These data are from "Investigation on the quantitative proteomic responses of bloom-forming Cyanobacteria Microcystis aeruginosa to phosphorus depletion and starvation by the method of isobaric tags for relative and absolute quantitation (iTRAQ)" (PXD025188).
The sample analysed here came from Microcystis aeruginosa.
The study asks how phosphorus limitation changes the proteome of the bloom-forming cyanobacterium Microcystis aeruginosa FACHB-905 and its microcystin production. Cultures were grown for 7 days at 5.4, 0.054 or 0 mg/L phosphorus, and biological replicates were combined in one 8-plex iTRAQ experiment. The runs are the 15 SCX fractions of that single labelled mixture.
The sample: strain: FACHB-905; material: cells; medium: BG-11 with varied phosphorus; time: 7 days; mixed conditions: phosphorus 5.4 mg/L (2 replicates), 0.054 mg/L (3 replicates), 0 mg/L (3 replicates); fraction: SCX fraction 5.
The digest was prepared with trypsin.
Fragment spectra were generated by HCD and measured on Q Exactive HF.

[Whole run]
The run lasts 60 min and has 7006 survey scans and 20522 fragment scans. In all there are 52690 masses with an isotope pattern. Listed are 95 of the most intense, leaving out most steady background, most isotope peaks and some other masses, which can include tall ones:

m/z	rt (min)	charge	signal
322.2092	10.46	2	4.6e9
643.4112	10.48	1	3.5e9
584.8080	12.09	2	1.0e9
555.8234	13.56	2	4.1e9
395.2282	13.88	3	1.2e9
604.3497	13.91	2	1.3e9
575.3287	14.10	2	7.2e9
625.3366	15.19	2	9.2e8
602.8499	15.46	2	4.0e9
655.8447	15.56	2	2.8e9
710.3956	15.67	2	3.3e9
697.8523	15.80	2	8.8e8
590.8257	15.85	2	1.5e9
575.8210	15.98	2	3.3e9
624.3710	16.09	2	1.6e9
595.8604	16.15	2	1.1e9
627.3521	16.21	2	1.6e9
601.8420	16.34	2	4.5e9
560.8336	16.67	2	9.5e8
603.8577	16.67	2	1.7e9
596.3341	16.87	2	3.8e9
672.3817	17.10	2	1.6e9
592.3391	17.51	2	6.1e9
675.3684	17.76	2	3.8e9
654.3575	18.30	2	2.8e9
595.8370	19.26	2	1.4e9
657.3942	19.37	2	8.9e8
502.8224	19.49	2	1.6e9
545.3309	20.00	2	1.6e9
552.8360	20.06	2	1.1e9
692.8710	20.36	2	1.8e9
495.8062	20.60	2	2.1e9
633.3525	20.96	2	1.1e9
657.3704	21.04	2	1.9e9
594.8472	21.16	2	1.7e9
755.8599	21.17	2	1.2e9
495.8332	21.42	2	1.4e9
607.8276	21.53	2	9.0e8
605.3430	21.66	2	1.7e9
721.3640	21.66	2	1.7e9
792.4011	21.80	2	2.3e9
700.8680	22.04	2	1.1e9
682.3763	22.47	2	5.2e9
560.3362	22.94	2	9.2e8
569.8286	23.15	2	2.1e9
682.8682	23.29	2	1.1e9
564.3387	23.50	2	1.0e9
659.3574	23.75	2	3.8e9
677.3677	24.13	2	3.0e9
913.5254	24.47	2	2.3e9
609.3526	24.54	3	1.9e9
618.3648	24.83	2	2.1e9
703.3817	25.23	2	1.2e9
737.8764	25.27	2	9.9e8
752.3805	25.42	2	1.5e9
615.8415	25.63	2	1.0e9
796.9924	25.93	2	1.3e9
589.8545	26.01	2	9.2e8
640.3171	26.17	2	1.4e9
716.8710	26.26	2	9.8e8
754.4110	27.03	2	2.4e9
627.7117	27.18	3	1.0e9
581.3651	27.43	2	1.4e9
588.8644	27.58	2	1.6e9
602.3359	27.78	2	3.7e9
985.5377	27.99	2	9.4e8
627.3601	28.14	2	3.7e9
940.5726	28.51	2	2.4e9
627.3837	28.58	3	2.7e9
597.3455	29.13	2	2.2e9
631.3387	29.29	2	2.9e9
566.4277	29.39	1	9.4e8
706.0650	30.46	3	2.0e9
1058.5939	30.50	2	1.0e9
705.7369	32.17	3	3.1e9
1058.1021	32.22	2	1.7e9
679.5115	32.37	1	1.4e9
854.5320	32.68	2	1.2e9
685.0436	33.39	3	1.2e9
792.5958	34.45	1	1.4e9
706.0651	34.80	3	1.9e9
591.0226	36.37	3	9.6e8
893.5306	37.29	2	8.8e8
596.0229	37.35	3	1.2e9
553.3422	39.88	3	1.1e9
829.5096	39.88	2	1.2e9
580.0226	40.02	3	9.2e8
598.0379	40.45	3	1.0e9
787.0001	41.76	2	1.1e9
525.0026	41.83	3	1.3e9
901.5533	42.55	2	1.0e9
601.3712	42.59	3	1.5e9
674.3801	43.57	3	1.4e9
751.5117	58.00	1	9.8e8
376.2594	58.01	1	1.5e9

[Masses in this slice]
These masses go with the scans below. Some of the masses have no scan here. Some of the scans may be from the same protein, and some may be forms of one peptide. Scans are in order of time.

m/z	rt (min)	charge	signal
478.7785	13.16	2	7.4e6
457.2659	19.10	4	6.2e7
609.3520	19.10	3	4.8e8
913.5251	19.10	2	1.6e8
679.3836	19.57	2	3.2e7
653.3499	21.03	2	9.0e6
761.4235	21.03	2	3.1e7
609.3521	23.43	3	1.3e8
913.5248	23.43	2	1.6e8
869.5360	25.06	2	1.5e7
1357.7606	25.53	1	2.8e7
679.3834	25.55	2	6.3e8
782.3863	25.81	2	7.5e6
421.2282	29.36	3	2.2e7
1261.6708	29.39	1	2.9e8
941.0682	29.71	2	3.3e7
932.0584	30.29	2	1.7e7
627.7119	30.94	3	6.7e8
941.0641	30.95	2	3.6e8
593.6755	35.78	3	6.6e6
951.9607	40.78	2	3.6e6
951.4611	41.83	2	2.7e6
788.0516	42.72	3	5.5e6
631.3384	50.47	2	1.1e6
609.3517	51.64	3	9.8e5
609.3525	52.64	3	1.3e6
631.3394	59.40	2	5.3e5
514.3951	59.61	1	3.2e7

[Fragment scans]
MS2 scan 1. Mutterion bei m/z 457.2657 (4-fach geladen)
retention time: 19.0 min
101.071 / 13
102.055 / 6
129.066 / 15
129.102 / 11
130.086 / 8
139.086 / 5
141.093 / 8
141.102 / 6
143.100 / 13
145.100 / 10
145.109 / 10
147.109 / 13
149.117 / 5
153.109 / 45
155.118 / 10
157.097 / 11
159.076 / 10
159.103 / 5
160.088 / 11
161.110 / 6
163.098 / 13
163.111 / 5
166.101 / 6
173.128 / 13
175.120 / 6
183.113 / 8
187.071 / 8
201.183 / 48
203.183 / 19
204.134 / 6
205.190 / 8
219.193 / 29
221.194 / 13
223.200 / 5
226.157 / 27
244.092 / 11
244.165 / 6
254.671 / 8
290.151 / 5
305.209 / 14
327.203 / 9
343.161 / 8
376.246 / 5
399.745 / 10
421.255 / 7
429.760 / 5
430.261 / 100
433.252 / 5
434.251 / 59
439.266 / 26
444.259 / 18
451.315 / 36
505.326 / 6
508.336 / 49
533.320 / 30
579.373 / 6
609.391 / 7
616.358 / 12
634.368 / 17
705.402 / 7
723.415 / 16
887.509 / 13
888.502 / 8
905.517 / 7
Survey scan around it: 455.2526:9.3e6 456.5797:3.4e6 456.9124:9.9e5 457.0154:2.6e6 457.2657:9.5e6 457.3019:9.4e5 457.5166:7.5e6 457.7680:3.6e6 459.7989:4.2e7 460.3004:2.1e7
First choice: [+304.2054]-EVTASLVGADAGK[+304.2054], 99%
Assignments: 434.251: b1+ | 508.336: y2+ | 451.315: y1+ | 533.320: b2+ | 634.368: b3+ | 305.209: intact tag | 887.509: b6-H2O+ | 616.358: b3-H2O+ | 244.092: internal GAD | 254.671: y2++ | 343.161: internal VGAD | 705.402: b4+ | 905.517: b6+ | 579.373: y3+ | 102.055: imm E | 505.326: a2+

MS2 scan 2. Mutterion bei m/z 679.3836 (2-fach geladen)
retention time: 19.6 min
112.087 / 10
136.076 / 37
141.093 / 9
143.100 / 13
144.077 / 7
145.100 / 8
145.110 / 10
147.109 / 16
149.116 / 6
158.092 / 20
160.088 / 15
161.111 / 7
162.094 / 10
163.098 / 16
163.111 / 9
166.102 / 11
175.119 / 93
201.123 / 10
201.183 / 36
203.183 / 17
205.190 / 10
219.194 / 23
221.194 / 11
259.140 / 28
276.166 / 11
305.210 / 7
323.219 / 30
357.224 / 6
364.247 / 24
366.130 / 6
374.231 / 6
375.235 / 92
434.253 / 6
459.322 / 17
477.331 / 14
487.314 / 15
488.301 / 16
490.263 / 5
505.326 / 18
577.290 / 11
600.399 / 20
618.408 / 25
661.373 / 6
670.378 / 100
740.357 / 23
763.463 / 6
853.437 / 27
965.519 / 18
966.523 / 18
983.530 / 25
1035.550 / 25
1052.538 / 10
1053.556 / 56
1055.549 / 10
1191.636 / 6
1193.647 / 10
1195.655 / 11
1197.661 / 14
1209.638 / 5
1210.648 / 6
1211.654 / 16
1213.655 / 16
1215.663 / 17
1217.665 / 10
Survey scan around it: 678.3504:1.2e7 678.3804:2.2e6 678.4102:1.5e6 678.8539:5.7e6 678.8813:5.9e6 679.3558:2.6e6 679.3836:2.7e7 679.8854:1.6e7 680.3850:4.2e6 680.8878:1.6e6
First choice: [+304.2054]-SLLYSDVTR, 99%
Assignments: 670.378: p-H2O++ | 175.119: y1+ | 375.235: y3+ | 136.076: imm Y | 259.140: y2-NH3+ | 853.437: y7+ | 618.408: b3+ | 983.530: b6+ | 364.247: a1+ | 740.357: y6+ | 600.399: b3-H2O+ | 158.092: y1-NH3+ | 966.523: y8+ | 965.519: b6-H2O+ | 505.326: b2+ | 487.314: b2-H2O+ | 477.331: a2+ | 276.166: y2+ | 577.290: y5+ | 201.123: internal VT | 112.087: imm R-NH3 | 305.210: intact tag | 366.130: internal YSD | 763.463: b4-H2O+ | 357.224: y3-H2O+ | 490.263: y4+

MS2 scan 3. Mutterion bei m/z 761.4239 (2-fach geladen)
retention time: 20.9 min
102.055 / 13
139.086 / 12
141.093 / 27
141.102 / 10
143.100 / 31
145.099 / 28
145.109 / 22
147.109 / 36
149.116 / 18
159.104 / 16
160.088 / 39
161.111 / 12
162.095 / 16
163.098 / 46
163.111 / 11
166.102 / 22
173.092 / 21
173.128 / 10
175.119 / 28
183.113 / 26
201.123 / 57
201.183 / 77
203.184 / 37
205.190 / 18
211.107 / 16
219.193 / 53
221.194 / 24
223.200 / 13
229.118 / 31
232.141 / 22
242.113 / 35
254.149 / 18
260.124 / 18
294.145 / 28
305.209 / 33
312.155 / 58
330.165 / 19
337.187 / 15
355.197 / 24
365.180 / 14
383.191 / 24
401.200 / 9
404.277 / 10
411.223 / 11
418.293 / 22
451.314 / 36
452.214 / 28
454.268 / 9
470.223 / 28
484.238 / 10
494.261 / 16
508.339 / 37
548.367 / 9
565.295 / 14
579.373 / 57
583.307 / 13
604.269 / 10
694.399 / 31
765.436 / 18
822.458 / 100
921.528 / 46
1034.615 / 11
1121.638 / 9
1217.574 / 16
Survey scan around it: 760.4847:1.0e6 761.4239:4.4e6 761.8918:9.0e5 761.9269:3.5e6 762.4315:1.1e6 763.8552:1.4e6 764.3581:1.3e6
Relative to scan 1, the neutral mass is about 304.20 Da lighter. Shared peaks include that scan's y1+, y2+ and y3+. Moved by the same mass: that scan's b2+ to 229.118, b3+ to 330.165, b4+ to 401.200.
First choice: EVTASLVGADAGK[+304.2054], 99%
Assignments: 822.458: y6+ | 312.155: b3-H2O+ | 579.373: y3+ | 201.123: a2+ | 921.528: y7+ | 508.339: y2+ | 451.314: y1+ | 242.113: internal TAS-H2O | 305.209: intact tag | 694.399: y4+ | 229.118: b2+ | 470.223: b5-H2O+ | 383.191: b4-H2O+ | 330.165: b3+ | 765.436: y5+ | 260.124: internal TAS | 211.107: b2-H2O+ | 102.055: a1+ | 583.307: b6-H2O+ | 1034.615: y8+ | 1121.638: y9+ | 401.200: b4+

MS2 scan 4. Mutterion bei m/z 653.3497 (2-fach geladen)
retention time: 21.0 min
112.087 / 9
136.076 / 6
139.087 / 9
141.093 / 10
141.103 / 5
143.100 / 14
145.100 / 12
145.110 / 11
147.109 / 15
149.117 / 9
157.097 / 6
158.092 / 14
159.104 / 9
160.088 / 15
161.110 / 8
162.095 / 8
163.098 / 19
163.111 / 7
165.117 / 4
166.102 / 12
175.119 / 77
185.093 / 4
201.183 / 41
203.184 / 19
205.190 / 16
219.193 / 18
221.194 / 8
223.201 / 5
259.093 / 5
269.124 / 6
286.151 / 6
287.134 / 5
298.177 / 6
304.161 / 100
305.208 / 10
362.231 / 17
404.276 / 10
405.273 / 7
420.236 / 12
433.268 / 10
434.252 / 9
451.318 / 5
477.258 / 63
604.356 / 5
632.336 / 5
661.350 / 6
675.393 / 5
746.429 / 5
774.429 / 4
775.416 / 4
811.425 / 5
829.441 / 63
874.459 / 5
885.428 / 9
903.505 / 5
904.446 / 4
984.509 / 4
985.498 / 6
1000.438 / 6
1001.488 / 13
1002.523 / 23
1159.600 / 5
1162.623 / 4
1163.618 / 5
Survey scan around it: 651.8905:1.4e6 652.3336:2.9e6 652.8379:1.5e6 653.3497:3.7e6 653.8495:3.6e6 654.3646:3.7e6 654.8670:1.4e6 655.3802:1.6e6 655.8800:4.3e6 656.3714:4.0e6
First choice: [+304.2054]-GDPSILDER, 99%
Assignments: 304.161: y2+ | 175.119: y1+ | 829.441: y7+ | 477.258: b2+ | 1002.523: b7+ | 362.231: b1+ | 158.092: y1-NH3+ | 112.087: imm R-NH3 | 661.350: b4+ | 286.151: y2-H2O+ | 298.177: internal PSI | 157.097: internal PS-CO | 287.134: y2-NH3+ | 746.429: a5+ | 811.425: y7-H2O+ | 185.093: internal PS | 774.429: b5+

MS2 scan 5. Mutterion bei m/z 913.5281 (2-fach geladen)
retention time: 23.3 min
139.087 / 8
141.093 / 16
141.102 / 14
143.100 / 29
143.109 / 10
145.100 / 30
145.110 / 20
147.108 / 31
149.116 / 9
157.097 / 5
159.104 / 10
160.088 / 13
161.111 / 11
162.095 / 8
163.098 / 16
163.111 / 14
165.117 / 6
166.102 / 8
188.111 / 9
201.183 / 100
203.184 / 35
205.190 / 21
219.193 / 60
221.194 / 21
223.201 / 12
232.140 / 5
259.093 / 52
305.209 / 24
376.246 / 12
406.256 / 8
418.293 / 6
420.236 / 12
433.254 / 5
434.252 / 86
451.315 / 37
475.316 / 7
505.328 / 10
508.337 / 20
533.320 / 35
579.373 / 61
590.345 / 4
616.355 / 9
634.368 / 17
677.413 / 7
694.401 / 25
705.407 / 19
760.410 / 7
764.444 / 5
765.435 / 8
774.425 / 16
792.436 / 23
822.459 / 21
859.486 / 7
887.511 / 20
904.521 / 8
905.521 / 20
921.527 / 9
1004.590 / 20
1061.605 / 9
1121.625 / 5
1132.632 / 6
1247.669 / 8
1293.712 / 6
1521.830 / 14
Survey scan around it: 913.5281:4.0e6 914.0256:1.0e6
The same neutral mass as scan 1, at another charge, but 4 min later. The peaks in common include scan 1's b1+, b2+, b3+, b4+, b6+, y1+, y2+ and y3+.
First choice: [+304.2054]-EVTASLVGADAGK[+304.2054], 99%
Assignments: 434.252: b1+ | 579.373: y3+ | 451.315: y1+ | 533.320: b2+ | 694.401: y4+ | 305.209: intact tag | 792.436: b5+ | 822.459: y6+ | 508.337: y2+ | 1004.590: b7+ | 905.521: b6+ | 887.511: b6-H2O+ | 705.407: b4+ | 634.368: b3+ | 774.425: b5-H2O+ | 505.328: a2+ | 1061.605: b8+ | 616.355: b3-H2O+ | 921.527: y7+ | 406.256: a1+ | 904.521: p-H2O++ | 765.435: y5+ | 1247.669: b10+ | 677.413: a4+ | 1132.632: b9+ | 1293.712: y11+ | 157.097: internal VG | 764.444: a5+ | 1121.625: y9+

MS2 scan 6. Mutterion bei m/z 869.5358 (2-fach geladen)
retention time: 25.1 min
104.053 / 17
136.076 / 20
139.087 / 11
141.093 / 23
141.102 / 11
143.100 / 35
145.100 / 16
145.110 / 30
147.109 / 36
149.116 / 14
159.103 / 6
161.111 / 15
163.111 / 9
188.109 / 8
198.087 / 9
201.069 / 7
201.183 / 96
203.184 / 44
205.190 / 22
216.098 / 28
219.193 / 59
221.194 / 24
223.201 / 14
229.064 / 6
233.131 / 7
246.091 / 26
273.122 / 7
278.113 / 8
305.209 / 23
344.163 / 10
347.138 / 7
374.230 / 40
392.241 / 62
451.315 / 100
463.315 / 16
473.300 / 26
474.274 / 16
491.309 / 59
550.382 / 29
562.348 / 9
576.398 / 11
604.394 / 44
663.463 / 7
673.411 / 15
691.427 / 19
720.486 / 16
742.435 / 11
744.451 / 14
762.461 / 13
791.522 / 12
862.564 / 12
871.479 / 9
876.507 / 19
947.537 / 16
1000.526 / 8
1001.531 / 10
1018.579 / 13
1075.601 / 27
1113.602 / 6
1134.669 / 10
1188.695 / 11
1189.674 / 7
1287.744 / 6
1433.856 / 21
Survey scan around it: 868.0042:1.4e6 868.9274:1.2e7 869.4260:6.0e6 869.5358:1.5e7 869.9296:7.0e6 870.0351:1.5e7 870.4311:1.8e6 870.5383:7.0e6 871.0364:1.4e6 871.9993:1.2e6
First choice: [+304.2054]-SVISANAAGIVK[+304.2054], 99%
Assignments: 451.315: y1+ | 392.241: b1+ | 491.309: b2+ | 604.394: b3+ | 550.382: y2+ | 1075.601: b9+ | 473.300: b2-H2O+ | 305.209: intact tag | 876.507: b6+ | 691.427: b4+ | 947.537: b7+ | 720.486: y4+ | 463.315: a2+ | 673.411: b4-H2O+ | 744.451: b5-H2O+ | 762.461: b5+ | 1018.579: b8+ | 791.522: y5+ | 862.564: y6+ | 1188.695: b10+ | 576.398: a3+ | 1134.669: y9+ | 663.463: y3+ | 1287.744: b11+

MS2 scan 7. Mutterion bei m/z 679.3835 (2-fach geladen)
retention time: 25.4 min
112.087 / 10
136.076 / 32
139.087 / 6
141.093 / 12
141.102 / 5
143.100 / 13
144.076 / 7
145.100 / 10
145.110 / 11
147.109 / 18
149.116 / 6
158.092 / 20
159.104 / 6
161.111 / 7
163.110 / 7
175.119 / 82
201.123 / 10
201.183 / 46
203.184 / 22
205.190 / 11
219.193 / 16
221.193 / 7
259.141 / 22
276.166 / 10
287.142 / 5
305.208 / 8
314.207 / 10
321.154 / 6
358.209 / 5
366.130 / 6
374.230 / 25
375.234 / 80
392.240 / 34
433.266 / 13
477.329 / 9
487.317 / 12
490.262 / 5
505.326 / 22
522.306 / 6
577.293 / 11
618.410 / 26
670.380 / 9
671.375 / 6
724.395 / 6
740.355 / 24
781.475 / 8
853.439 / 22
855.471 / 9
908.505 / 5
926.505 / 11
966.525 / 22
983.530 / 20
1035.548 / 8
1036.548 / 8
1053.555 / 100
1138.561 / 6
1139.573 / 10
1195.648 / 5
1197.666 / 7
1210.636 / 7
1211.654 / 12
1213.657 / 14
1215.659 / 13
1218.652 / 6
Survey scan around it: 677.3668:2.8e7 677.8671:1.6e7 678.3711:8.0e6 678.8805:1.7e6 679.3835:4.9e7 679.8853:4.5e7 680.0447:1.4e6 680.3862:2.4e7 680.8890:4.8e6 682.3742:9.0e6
The same precursor as scan 2, but 6 min later. Recurring here: that scan's y1+, y2+, y3+, y4+, y5+, y6+, y7+ and y8+.
First choice: [+304.2054]-SLLYSDVTR, 99%
Assignments: 175.119: y1+ | 375.234: y3+ | 392.240: b1+ | 136.076: imm Y | 618.410: b3+ | 740.355: y6+ | 505.326: b2+ | 853.439: y7+ | 259.141: y2-NH3+ | 966.525: y8+ | 983.530: b6+ | 158.092: y1-NH3+ | 487.317: b2-H2O+ | 577.293: y5+ | 276.166: y2+ | 201.123: internal VT | 112.087: imm R-NH3 | 477.329: a2+ | 670.380: p-H2O++ | 781.475: b4+ | 366.130: internal YSD | 358.209: y3-NH3+ | 490.262: y4+

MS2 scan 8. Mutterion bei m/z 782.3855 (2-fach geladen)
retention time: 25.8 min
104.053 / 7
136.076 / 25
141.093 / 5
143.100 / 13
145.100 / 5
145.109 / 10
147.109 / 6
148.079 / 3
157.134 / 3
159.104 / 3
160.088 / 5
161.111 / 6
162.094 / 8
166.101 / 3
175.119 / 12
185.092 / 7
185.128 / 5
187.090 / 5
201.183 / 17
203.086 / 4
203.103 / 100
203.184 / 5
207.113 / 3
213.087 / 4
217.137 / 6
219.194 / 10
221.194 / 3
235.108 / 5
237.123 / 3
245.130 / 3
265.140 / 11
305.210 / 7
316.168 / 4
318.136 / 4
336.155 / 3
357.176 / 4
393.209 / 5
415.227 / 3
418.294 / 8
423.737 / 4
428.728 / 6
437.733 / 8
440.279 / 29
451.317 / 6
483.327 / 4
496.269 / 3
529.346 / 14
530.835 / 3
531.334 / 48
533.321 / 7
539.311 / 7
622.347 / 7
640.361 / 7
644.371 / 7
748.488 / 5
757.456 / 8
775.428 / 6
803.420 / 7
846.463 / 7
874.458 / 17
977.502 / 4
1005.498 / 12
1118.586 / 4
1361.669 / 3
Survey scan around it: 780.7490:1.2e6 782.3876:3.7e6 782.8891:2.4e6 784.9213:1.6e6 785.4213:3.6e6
First choice: [+304.2054]-YATYAMLAGDPS, 99%
Assignments: 203.103: y2+ | 440.279: a1+ | 136.076: imm Y | 874.458: b5+ | 1005.498: b6+ | 846.463: a5+ | 803.420: b4+ | 640.361: b3+ | 539.311: b2+ | 185.092: y2-H2O+ | 622.347: b3-H2O+ | 305.210: intact tag | 104.053: imm M | 775.428: a4+ | 217.137: internal ML-CO | 185.128: internal LA | 235.108: internal YA | 977.502: a6+ | 316.168: internal AML | 357.176: internal LAGD | 1118.586: b7+ | 203.086: internal AM | 213.087: internal DP | 1361.669: b10+ | 336.155: internal ATY | 245.130: internal ML | 157.134: internal LA-CO | 207.113: internal YA-CO

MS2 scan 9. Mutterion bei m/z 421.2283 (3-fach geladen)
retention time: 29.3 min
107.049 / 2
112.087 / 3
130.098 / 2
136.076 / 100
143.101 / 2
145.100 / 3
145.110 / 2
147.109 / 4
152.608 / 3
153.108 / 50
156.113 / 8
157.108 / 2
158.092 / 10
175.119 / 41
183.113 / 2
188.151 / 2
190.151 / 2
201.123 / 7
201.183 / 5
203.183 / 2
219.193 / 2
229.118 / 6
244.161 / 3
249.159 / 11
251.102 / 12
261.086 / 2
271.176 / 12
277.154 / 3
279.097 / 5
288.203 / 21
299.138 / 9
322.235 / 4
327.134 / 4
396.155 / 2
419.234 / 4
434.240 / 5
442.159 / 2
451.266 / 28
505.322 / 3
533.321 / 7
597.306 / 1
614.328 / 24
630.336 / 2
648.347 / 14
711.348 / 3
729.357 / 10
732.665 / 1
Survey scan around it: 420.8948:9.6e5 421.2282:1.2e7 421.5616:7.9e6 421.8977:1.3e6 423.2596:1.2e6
First choice: [+304.2054]-DLDYYLR, 99%
Assignments: 136.076: imm Y | 175.119: y1+ | 451.266: y3+ | 614.328: y4+ | 288.203: y2+ | 648.347: b3+ | 251.102: internal DY-CO | 271.176: y2-NH3+ | 249.159: internal YL-CO | 158.092: y1-NH3+ | 729.357: y5+ | 299.138: internal YY-CO | 201.123: internal LD-CO | 533.321: b2+ | 229.118: internal LD | 279.097: internal DY | 434.240: y3-NH3+ | 327.134: internal YY | 112.087: imm R-NH3 | 277.154: internal YL | 711.348: y5-H2O+ | 630.336: b3-H2O+ | 157.108: y1-H2O+ | 442.159: internal DYY | 597.306: y4-NH3+

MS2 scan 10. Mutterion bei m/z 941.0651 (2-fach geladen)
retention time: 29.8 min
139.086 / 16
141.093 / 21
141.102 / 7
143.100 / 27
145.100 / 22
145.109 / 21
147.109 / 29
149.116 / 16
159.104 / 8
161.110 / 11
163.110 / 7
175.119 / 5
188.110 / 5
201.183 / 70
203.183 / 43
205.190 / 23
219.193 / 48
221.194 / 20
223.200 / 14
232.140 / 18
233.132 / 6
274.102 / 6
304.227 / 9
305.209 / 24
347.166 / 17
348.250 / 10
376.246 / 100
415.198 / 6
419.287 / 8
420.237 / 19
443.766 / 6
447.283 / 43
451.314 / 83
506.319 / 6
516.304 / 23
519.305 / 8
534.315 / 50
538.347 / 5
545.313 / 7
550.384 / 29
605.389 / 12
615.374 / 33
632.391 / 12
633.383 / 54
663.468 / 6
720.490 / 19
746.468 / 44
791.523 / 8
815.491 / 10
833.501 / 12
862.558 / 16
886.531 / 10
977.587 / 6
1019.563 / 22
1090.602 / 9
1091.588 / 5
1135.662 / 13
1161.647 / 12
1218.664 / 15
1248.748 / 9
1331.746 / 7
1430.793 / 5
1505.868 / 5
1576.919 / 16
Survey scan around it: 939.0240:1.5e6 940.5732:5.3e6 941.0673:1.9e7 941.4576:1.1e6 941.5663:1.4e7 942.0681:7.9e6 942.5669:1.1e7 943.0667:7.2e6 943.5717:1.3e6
Relative to scan 6, this peptide measures about 143.06 Da heavier. Shared peaks include scan 6's y1+, y2+, y3+, y4+, y5+ and y6+. Moved by the same mass: that scan's b6+ to 1019.563 (b8+ here), b7+ to 1090.602 (b9+ here), b8+ to 1161.647 (b10+ here), b9+ to 1218.664 (b11+ here), b10+ to 1331.746 (b12+ here).
First choice: [+304.2054]-AASVISAN[+0.9840]AAGIVK[+304.2054], 99%
Assignments: 376.246: b1+ | 451.314: y1+ | 633.383: b4+ | 534.315: b3+ | 746.468: b5+ | 447.283: b2+ | 615.374: b4-H2O+ | 550.384: y2+ | 305.209: intact tag | 516.304: b3-H2O+ | 1019.563: b8+ | 720.490: y4+ | 862.558: y6+ | 1218.664: b11+ | 1135.662: y9+ | 833.501: b6+ | 605.389: a4+ | 1161.647: b10+ | 348.250: a1+ | 815.491: b6-H2O+ | 886.531: b7-H2O+ | 1090.602: b9+ | 1248.748: y10+ | 791.523: y5+ | 419.287: a2+ | 1331.746: b12+ | 506.319: a3+ | 977.587: y7+ | 663.468: y3+ | 274.102: internal SAN[+0.9840] | 1430.793: b13+ | 1505.868: y13+

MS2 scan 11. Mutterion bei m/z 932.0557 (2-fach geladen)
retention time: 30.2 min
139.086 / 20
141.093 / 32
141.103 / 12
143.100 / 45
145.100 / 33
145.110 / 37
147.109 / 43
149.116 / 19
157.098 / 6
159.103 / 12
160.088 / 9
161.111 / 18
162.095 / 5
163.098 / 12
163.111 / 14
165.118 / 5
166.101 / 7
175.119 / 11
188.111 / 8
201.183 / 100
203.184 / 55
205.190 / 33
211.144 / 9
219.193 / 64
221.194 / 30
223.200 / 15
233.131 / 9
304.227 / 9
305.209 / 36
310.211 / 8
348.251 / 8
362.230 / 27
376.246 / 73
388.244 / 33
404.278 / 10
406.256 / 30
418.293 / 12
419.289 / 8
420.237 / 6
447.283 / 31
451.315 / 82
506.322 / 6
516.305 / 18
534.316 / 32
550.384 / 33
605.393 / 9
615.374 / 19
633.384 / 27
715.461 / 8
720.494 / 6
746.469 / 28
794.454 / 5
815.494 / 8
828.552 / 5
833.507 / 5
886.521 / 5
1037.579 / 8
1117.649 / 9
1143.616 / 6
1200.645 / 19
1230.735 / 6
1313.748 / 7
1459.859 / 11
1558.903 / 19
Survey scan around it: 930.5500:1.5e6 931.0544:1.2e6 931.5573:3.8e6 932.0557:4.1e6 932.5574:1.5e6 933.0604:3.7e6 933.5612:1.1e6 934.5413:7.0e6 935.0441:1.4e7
Compared with scan 10, the neutral mass is about 18.02 Da lighter. Recurring here: that scan's b2+, b3+, b4+, b5+, b6+, y1+, y2+ and y4+. Moved by the same mass: that scan's b10+ to 1143.616, b11+ to 1200.645, b12+ to 1313.748, y9+ to 1117.649, y10+ to 1230.735.
First choice: [+304.2054]-AASVISAN[-17.0265]AAGIVK[+304.2054], 70%
Assignments: 451.315: y1+ | 376.246: b1+ | 305.209: intact tag | 550.384: y2+ | 534.316: b3+ | 447.283: b2+ | 746.469: b5+ | 633.384: b4+ | 615.374: b4-H2O+ | 1200.645: b11+ | 516.305: b3-H2O+ | 1117.649: y9+ | 605.393: a4+ | 419.289: a2+ | 815.494: b6-H2O+ | 348.251: a1+ | 1313.748: b12+ | 720.494: y4+ | 1230.735: y10+ | 506.322: a3+ | 1143.616: b10+ | 886.521: b7-H2O+ | 833.507: b6+

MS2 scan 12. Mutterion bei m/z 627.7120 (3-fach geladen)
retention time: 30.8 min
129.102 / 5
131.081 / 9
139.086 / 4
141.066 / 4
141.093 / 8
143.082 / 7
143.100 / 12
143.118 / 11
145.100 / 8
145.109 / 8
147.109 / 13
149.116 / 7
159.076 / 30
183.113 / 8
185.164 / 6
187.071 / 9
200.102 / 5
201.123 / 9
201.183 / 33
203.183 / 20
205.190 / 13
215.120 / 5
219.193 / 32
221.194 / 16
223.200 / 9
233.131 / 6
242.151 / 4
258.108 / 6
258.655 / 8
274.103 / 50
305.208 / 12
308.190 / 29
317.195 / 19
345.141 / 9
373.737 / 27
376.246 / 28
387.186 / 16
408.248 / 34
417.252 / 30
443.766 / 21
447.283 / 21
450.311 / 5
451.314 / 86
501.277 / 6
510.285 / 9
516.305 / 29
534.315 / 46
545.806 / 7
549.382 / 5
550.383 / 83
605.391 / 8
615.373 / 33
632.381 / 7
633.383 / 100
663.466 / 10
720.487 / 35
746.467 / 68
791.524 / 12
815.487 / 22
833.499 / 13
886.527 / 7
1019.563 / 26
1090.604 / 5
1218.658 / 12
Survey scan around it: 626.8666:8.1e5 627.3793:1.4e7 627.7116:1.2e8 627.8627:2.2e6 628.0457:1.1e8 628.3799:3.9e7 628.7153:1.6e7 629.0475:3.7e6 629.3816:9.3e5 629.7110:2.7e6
The same neutral mass as scan 10, at another charge. Recurring here: scan 10's b8+, b9+, b11+, y1+, y2+, y3+, y4+ and y5+.
First choice: [+304.2054]-AASVISAN[+0.9840]AAGIVK[+304.2054], 99%
Assignments: 633.383: b4+ | 451.314: y1+ | 550.383: y2+ | 746.467: b5+ | 274.103: internal SAN[+0.9840] | 534.315: b3+ | 720.487: y4+ | 615.373: b4-H2O+ | 159.076: internal AS | 516.305: b3-H2O+ | 376.246: b1+ | 1019.563: b8+ | 815.487: b6-H2O+ | 447.283: b2+ | 387.186: internal ISAN[+0.9840] | 833.499: b6+ | 791.524: y5+ | 1218.658: b11+ | 305.208: intact tag | 663.466: y3+ | 187.071: internal AN[+0.9840] | 345.141: internal SAN[+0.9840]A | 131.081: internal AS-CO | 201.123: internal IS | 183.113: internal IS-H2O | 605.391: a4+ | 143.082: internal AA | 886.527: b7-H2O+ | 258.108: internal AN[+0.9840]A | 1090.604: b9+ | 200.102: internal AAG | 141.066: internal AS-H2O | 242.151: internal AGI

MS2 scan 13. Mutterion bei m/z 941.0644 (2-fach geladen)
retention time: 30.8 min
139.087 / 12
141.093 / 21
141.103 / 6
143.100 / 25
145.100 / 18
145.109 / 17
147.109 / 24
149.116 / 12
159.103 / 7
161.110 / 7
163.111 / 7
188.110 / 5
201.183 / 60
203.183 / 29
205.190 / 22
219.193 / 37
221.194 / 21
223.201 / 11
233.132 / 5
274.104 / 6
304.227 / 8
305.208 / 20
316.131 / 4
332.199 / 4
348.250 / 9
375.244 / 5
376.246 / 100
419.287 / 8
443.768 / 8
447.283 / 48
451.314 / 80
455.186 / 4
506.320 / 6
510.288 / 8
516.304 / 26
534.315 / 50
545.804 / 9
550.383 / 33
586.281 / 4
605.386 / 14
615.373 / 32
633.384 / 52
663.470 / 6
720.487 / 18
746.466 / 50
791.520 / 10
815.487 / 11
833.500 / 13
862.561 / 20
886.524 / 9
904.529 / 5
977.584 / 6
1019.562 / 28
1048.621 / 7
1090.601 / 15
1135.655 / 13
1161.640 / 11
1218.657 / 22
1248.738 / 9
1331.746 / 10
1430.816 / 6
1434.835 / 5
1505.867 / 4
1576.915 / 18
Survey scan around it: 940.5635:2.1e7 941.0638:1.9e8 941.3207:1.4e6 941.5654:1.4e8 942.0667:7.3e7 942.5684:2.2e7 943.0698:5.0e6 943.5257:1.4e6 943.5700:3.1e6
The same neutral mass as scan 12, in a different charge state and at about the same time. Recurring here: that scan's b8+, b9+, b11+, y1+, y2+, y3+, y4+ and y5+.
First choice: [+304.2054]-AASVISAN[+0.9840]AAGIVK[+304.2054], 99%
Assignments: 376.246: b1+ | 451.314: y1+ | 633.384: b4+ | 534.315: b3+ | 746.466: b5+ | 447.283: b2+ | 550.383: y2+ | 615.373: b4-H2O+ | 1019.562: b8+ | 516.304: b3-H2O+ | 1218.657: b11+ | 305.208: intact tag | 862.561: y6+ | 720.487: y4+ | 1090.601: b9+ | 605.386: a4+ | 833.500: b6+ | 1135.655: y9+ | 815.487: b6-H2O+ | 1161.640: b10+ | 1331.746: b12+ | 791.520: y5+ | 1248.738: y10+ | 348.250: a1+ | 886.524: b7-H2O+ | 419.287: a2+ | 1048.621: y8+ | 506.320: a3+ | 977.584: y7+ | 663.470: y3+ | 1430.816: b13+ | 904.529: b7+ | 1434.835: y12+ | 1505.867: y13+

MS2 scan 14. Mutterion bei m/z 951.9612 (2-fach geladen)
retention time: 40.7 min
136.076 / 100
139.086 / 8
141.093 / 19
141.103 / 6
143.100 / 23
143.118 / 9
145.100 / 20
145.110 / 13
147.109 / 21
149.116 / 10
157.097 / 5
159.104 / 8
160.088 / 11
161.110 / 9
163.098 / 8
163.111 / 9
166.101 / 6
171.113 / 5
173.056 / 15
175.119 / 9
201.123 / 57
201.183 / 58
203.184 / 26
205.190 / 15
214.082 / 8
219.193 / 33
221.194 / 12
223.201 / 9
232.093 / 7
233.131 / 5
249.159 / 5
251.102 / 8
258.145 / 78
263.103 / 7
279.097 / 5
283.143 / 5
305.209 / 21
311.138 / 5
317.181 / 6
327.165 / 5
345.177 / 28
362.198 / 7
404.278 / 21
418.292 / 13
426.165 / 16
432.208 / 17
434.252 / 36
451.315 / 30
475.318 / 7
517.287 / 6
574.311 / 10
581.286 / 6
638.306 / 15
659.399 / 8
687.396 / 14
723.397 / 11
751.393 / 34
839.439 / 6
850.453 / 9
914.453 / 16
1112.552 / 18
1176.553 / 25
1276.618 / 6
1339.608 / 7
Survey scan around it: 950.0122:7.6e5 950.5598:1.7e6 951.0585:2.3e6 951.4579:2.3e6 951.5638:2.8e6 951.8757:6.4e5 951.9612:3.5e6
First choice: [+304.2054]-EM[+15.9949]GIYFDYISSGLS isolated at M+1, 99%
Assignments: 136.076: imm Y | 258.145: y3-H2O+ | 201.123: y2-H2O+ | 434.252: b1+ | 751.393: b4+ | 345.177: y4-H2O+ | 1176.553: b7+ | 305.209: intact tag | 1112.552: b7-CH4SO+ | 432.208: y5-H2O+ | 426.165: internal YFD | 914.453: b5+ | 638.306: b3+ | 687.396: b4-CH4SO+ | 723.397: a4+ | 574.311: b3-CH4SO+ | 850.453: b5-CH4SO+ | 214.082: internal SSG-H2O | 232.093: internal SSG | 1339.608: b8+ | 517.287: b2-CH4SO+ | 581.286: b2+

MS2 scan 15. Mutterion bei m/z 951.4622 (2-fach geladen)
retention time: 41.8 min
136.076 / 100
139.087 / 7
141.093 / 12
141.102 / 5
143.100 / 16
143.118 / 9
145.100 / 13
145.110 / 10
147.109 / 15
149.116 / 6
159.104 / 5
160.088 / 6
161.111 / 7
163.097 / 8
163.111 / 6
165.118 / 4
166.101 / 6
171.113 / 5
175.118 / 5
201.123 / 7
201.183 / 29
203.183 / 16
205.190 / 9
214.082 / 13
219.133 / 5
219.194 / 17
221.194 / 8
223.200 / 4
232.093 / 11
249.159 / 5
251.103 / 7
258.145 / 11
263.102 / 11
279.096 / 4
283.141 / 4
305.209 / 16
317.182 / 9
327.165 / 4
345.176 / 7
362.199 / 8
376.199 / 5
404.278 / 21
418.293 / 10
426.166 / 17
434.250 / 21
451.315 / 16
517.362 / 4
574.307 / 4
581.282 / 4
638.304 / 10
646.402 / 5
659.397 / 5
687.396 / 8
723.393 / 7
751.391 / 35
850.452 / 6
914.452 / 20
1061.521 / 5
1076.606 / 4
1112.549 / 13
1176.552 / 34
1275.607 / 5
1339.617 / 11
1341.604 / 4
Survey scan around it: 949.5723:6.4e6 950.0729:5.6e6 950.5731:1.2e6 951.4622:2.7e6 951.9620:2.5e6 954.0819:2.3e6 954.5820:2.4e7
First choice: [+304.2054]-EM[+15.9949]GIYFDYISSGLS, 99%
Assignments: 136.076: imm Y | 751.391: b4+ | 1176.552: b7+ | 434.250: b1+ | 914.452: b5+ | 426.166: internal YFD | 305.209: intact tag | 214.082: internal SSG-H2O | 1112.549: b7-CH4SO+ | 232.093: internal SSG | 1339.617: b8+ | 258.145: y3-H2O+ | 638.304: b3+ | 687.396: b4-CH4SO+ | 345.176: y4-H2O+ | 201.123: y2-H2O+ | 723.393: a4+ | 850.452: b5-CH4SO+ | 219.133: y2+ | 1275.607: b8-CH4SO+ | 1061.521: b6+ | 574.307: b3-CH4SO+ | 581.282: b2+

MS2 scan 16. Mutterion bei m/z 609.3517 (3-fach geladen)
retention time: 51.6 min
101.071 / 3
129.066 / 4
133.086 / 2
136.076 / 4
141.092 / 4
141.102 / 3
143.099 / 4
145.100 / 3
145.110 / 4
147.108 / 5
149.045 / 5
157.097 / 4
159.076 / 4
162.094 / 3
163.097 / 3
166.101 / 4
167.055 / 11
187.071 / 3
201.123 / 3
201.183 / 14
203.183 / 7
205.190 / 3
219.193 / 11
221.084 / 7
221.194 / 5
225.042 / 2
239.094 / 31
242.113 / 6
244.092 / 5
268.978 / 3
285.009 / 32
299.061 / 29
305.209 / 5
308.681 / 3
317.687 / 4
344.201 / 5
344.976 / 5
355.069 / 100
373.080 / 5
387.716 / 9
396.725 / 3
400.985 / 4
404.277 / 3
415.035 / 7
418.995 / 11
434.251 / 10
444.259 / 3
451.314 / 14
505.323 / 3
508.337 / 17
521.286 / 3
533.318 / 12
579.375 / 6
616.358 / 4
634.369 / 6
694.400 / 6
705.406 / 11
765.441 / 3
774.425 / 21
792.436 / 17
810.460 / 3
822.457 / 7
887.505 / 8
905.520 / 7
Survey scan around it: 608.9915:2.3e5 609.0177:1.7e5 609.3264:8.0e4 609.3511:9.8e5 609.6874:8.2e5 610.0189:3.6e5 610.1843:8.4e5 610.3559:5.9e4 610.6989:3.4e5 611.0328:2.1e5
The same neutral mass as scan 1, at another charge, but 33 min later. The peaks in common include scan 1's b1+, b2+, b3+, b4+, b6+, y1+, y2+ and y3+.
First choice: [+304.2054]-EVTASLVGADAGK[+304.2054], 99%
Assignments: 774.425: b5-H2O+ | 508.337: y2+ | 792.436: b5+ | 451.314: y1+ | 533.318: b2+ | 705.406: b4+ | 434.251: b1+ | 887.505: b6-H2O+ | 822.457: y6+ | 905.520: b6+ | 579.375: y3+ | 694.400: y4+ | 634.369: b3+ | 305.209: intact tag | 244.092: internal GAD | 616.358: b3-H2O+ | 505.323: a2+ | 765.441: y5+

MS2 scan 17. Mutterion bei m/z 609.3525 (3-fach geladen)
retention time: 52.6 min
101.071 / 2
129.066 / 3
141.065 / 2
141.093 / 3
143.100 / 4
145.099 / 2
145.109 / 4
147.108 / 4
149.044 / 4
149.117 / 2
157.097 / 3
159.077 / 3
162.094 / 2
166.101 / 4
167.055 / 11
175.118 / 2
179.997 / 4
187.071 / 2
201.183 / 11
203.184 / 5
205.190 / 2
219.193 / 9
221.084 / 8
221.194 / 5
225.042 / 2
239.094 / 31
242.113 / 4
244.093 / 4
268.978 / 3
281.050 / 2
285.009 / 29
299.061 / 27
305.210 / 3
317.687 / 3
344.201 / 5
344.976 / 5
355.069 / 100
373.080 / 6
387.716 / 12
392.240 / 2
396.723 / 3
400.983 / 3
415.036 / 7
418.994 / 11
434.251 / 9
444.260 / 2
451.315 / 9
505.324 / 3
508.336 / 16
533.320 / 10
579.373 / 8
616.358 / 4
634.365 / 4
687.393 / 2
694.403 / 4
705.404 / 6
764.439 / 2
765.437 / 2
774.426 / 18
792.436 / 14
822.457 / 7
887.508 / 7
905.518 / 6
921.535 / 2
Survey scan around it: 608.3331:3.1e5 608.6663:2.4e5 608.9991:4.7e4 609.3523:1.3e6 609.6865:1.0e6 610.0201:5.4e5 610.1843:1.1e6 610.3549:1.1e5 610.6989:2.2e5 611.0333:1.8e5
The same neutral mass as scan 1, at another charge, but 34 min later. Recurring here: that scan's b1+, b2+, b3+, b4+, b6+, y1+, y2+ and y3+.
First choice: [+304.2054]-EVTASLVGADAGK[+304.2054], 99%
Assignments: 774.426: b5-H2O+ | 508.336: y2+ | 792.436: b5+ | 533.320: b2+ | 434.251: b1+ | 451.315: y1+ | 579.373: y3+ | 887.508: b6-H2O+ | 822.457: y6+ | 905.518: b6+ | 705.404: b4+ | 634.365: b3+ | 694.403: y4+ | 244.093: internal GAD | 616.358: b3-H2O+ | 305.210: intact tag | 505.324: a2+ | 765.437: y5+ | 764.439: a5+ | 687.393: b4-H2O+

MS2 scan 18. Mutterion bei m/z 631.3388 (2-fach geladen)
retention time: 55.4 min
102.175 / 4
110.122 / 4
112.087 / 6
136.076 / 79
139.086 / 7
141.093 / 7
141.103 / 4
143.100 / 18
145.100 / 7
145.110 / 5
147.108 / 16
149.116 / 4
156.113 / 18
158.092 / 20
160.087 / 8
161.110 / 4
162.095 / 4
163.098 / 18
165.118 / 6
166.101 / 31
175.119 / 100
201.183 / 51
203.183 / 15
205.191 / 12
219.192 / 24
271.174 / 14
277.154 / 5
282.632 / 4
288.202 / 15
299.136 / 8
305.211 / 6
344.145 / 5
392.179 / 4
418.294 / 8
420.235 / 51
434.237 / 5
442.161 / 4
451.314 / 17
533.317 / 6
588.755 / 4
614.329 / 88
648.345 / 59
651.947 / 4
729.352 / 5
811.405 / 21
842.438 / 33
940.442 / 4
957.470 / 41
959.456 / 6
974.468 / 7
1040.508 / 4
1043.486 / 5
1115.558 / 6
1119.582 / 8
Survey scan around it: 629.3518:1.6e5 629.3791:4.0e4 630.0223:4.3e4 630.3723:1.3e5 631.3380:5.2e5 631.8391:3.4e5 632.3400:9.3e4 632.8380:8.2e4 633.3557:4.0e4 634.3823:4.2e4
Same neutral mass as scan 9, in a different charge state, but 26 min later. The peaks in common include that scan's b2+, b3+, y1+, y2+, y4+ and y5+.
First choice: [+304.2054]-DLDYYLR, 99%
Assignments: 175.119: y1+ | 614.329: y4+ | 136.076: imm Y | 648.345: b3+ | 420.235: b1+ | 842.438: y6+ | 811.405: b4+ | 158.092: y1-NH3+ | 288.202: y2+ | 271.174: y2-NH3+ | 974.468: b5+ | 112.087: imm R-NH3 | 305.211: intact tag | 533.317: b2+ | 729.352: y5+ | 434.237: y3-NH3+ | 277.154: internal YL | 392.179: internal LDY | 442.161: internal DYY

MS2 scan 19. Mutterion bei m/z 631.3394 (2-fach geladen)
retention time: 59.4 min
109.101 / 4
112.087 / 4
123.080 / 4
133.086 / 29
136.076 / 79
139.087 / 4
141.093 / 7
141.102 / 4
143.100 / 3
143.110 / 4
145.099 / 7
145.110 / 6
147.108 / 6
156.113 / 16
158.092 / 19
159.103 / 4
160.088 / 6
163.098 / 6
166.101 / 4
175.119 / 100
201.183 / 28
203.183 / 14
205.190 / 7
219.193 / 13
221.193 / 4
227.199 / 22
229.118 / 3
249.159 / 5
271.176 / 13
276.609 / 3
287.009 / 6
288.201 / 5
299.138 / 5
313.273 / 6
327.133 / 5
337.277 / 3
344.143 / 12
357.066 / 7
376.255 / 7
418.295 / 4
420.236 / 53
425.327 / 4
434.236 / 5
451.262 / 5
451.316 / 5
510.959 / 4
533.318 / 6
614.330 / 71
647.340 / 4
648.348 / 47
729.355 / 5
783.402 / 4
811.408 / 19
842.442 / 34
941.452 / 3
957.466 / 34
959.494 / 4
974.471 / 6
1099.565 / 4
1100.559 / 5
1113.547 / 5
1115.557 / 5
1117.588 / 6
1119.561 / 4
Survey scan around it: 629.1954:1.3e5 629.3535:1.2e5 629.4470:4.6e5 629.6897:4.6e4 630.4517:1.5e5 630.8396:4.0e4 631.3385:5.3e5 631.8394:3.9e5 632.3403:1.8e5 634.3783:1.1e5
The same neutral mass as scan 9, at another charge, but 30 min later. The peaks in common include scan 9's b2+, b3+, y1+, y2+, y3+, y4+ and y5+.
First choice: [+304.2054]-DLDYYLR, 99%
Assignments: 175.119: y1+ | 136.076: imm Y | 614.330: y4+ | 420.236: b1+ | 648.348: b3+ | 842.442: y6+ | 811.408: b4+ | 158.092: y1-NH3+ | 271.176: y2-NH3+ | 974.471: b5+ | 533.318: b2+ | 729.355: y5+ | 327.133: internal YY | 434.236: y3-NH3+ | 288.201: y2+ | 299.138: internal YY-CO | 451.262: y3+ | 112.087: imm R-NH3 | 229.118: internal LD

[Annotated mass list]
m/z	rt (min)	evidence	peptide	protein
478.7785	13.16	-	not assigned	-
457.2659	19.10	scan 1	[+304.2054]-EVTASLVGADAGK[+304.2054]	apcB
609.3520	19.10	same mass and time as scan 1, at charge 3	[+304.2054]-EVTASLVGADAGK[+304.2054]	apcB
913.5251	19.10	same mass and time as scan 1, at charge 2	[+304.2054]-EVTASLVGADAGK[+304.2054]	apcB
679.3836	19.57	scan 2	[+304.2054]-SLLYSDVTR	apcB
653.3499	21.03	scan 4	[+304.2054]-GDPSILDER	apcB
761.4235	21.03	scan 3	EVTASLVGADAGK[+304.2054]	apcB
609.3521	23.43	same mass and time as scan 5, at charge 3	[+304.2054]-EVTASLVGADAGK[+304.2054]	apcB
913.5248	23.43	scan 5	[+304.2054]-EVTASLVGADAGK[+304.2054]	apcB
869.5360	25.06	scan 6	[+304.2054]-SVISANAAGIVK[+304.2054]	apcB
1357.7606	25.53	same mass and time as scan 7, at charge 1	[+304.2054]-SLLYSDVTR	apcB
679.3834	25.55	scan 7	[+304.2054]-SLLYSDVTR	apcB
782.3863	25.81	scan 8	[+304.2054]-YATYAMLAGDPS	apcB
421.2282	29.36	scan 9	[+304.2054]-DLDYYLR	apcB
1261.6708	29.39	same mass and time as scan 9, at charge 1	[+304.2054]-DLDYYLR	apcB
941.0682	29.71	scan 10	[+304.2054]-AASVISAN[+0.9840]AAGIVK[+304.2054]	apcB
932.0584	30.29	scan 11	[+304.2054]-AASVISAN[-17.0265]AAGIVK[+304.2054] (uncertain)	apcB, if the peptide is right
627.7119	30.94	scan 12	[+304.2054]-AASVISAN[+0.9840]AAGIVK[+304.2054]	apcB
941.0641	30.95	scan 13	[+304.2054]-AASVISAN[+0.9840]AAGIVK[+304.2054]	apcB
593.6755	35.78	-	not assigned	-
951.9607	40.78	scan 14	[+304.2054]-EM[+15.9949]GIYFDYISSGLS isolated at M+1	apcB
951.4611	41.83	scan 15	[+304.2054]-EM[+15.9949]GIYFDYISSGLS	apcB
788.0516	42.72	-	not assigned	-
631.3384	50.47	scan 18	[+304.2054]-DLDYYLR	apcB
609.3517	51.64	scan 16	[+304.2054]-EVTASLVGADAGK[+304.2054]	apcB
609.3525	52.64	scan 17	[+304.2054]-EVTASLVGADAGK[+304.2054]	apcB
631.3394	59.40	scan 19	[+304.2054]-DLDYYLR	apcB
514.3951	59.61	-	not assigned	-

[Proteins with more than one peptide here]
- Scans 1, 2, 3, 4, 5, 6, 7, 8, 9, 10, 12, 13, 14, 15, 16, 17, 18 and 19: 8 peptides of Allophycocyanin beta subunit (apcB, B0JRU8). These scans cover residues 40-53, 59-67, 84-107 and 135-161 of its 161 residues. Scan 11 may belong here too.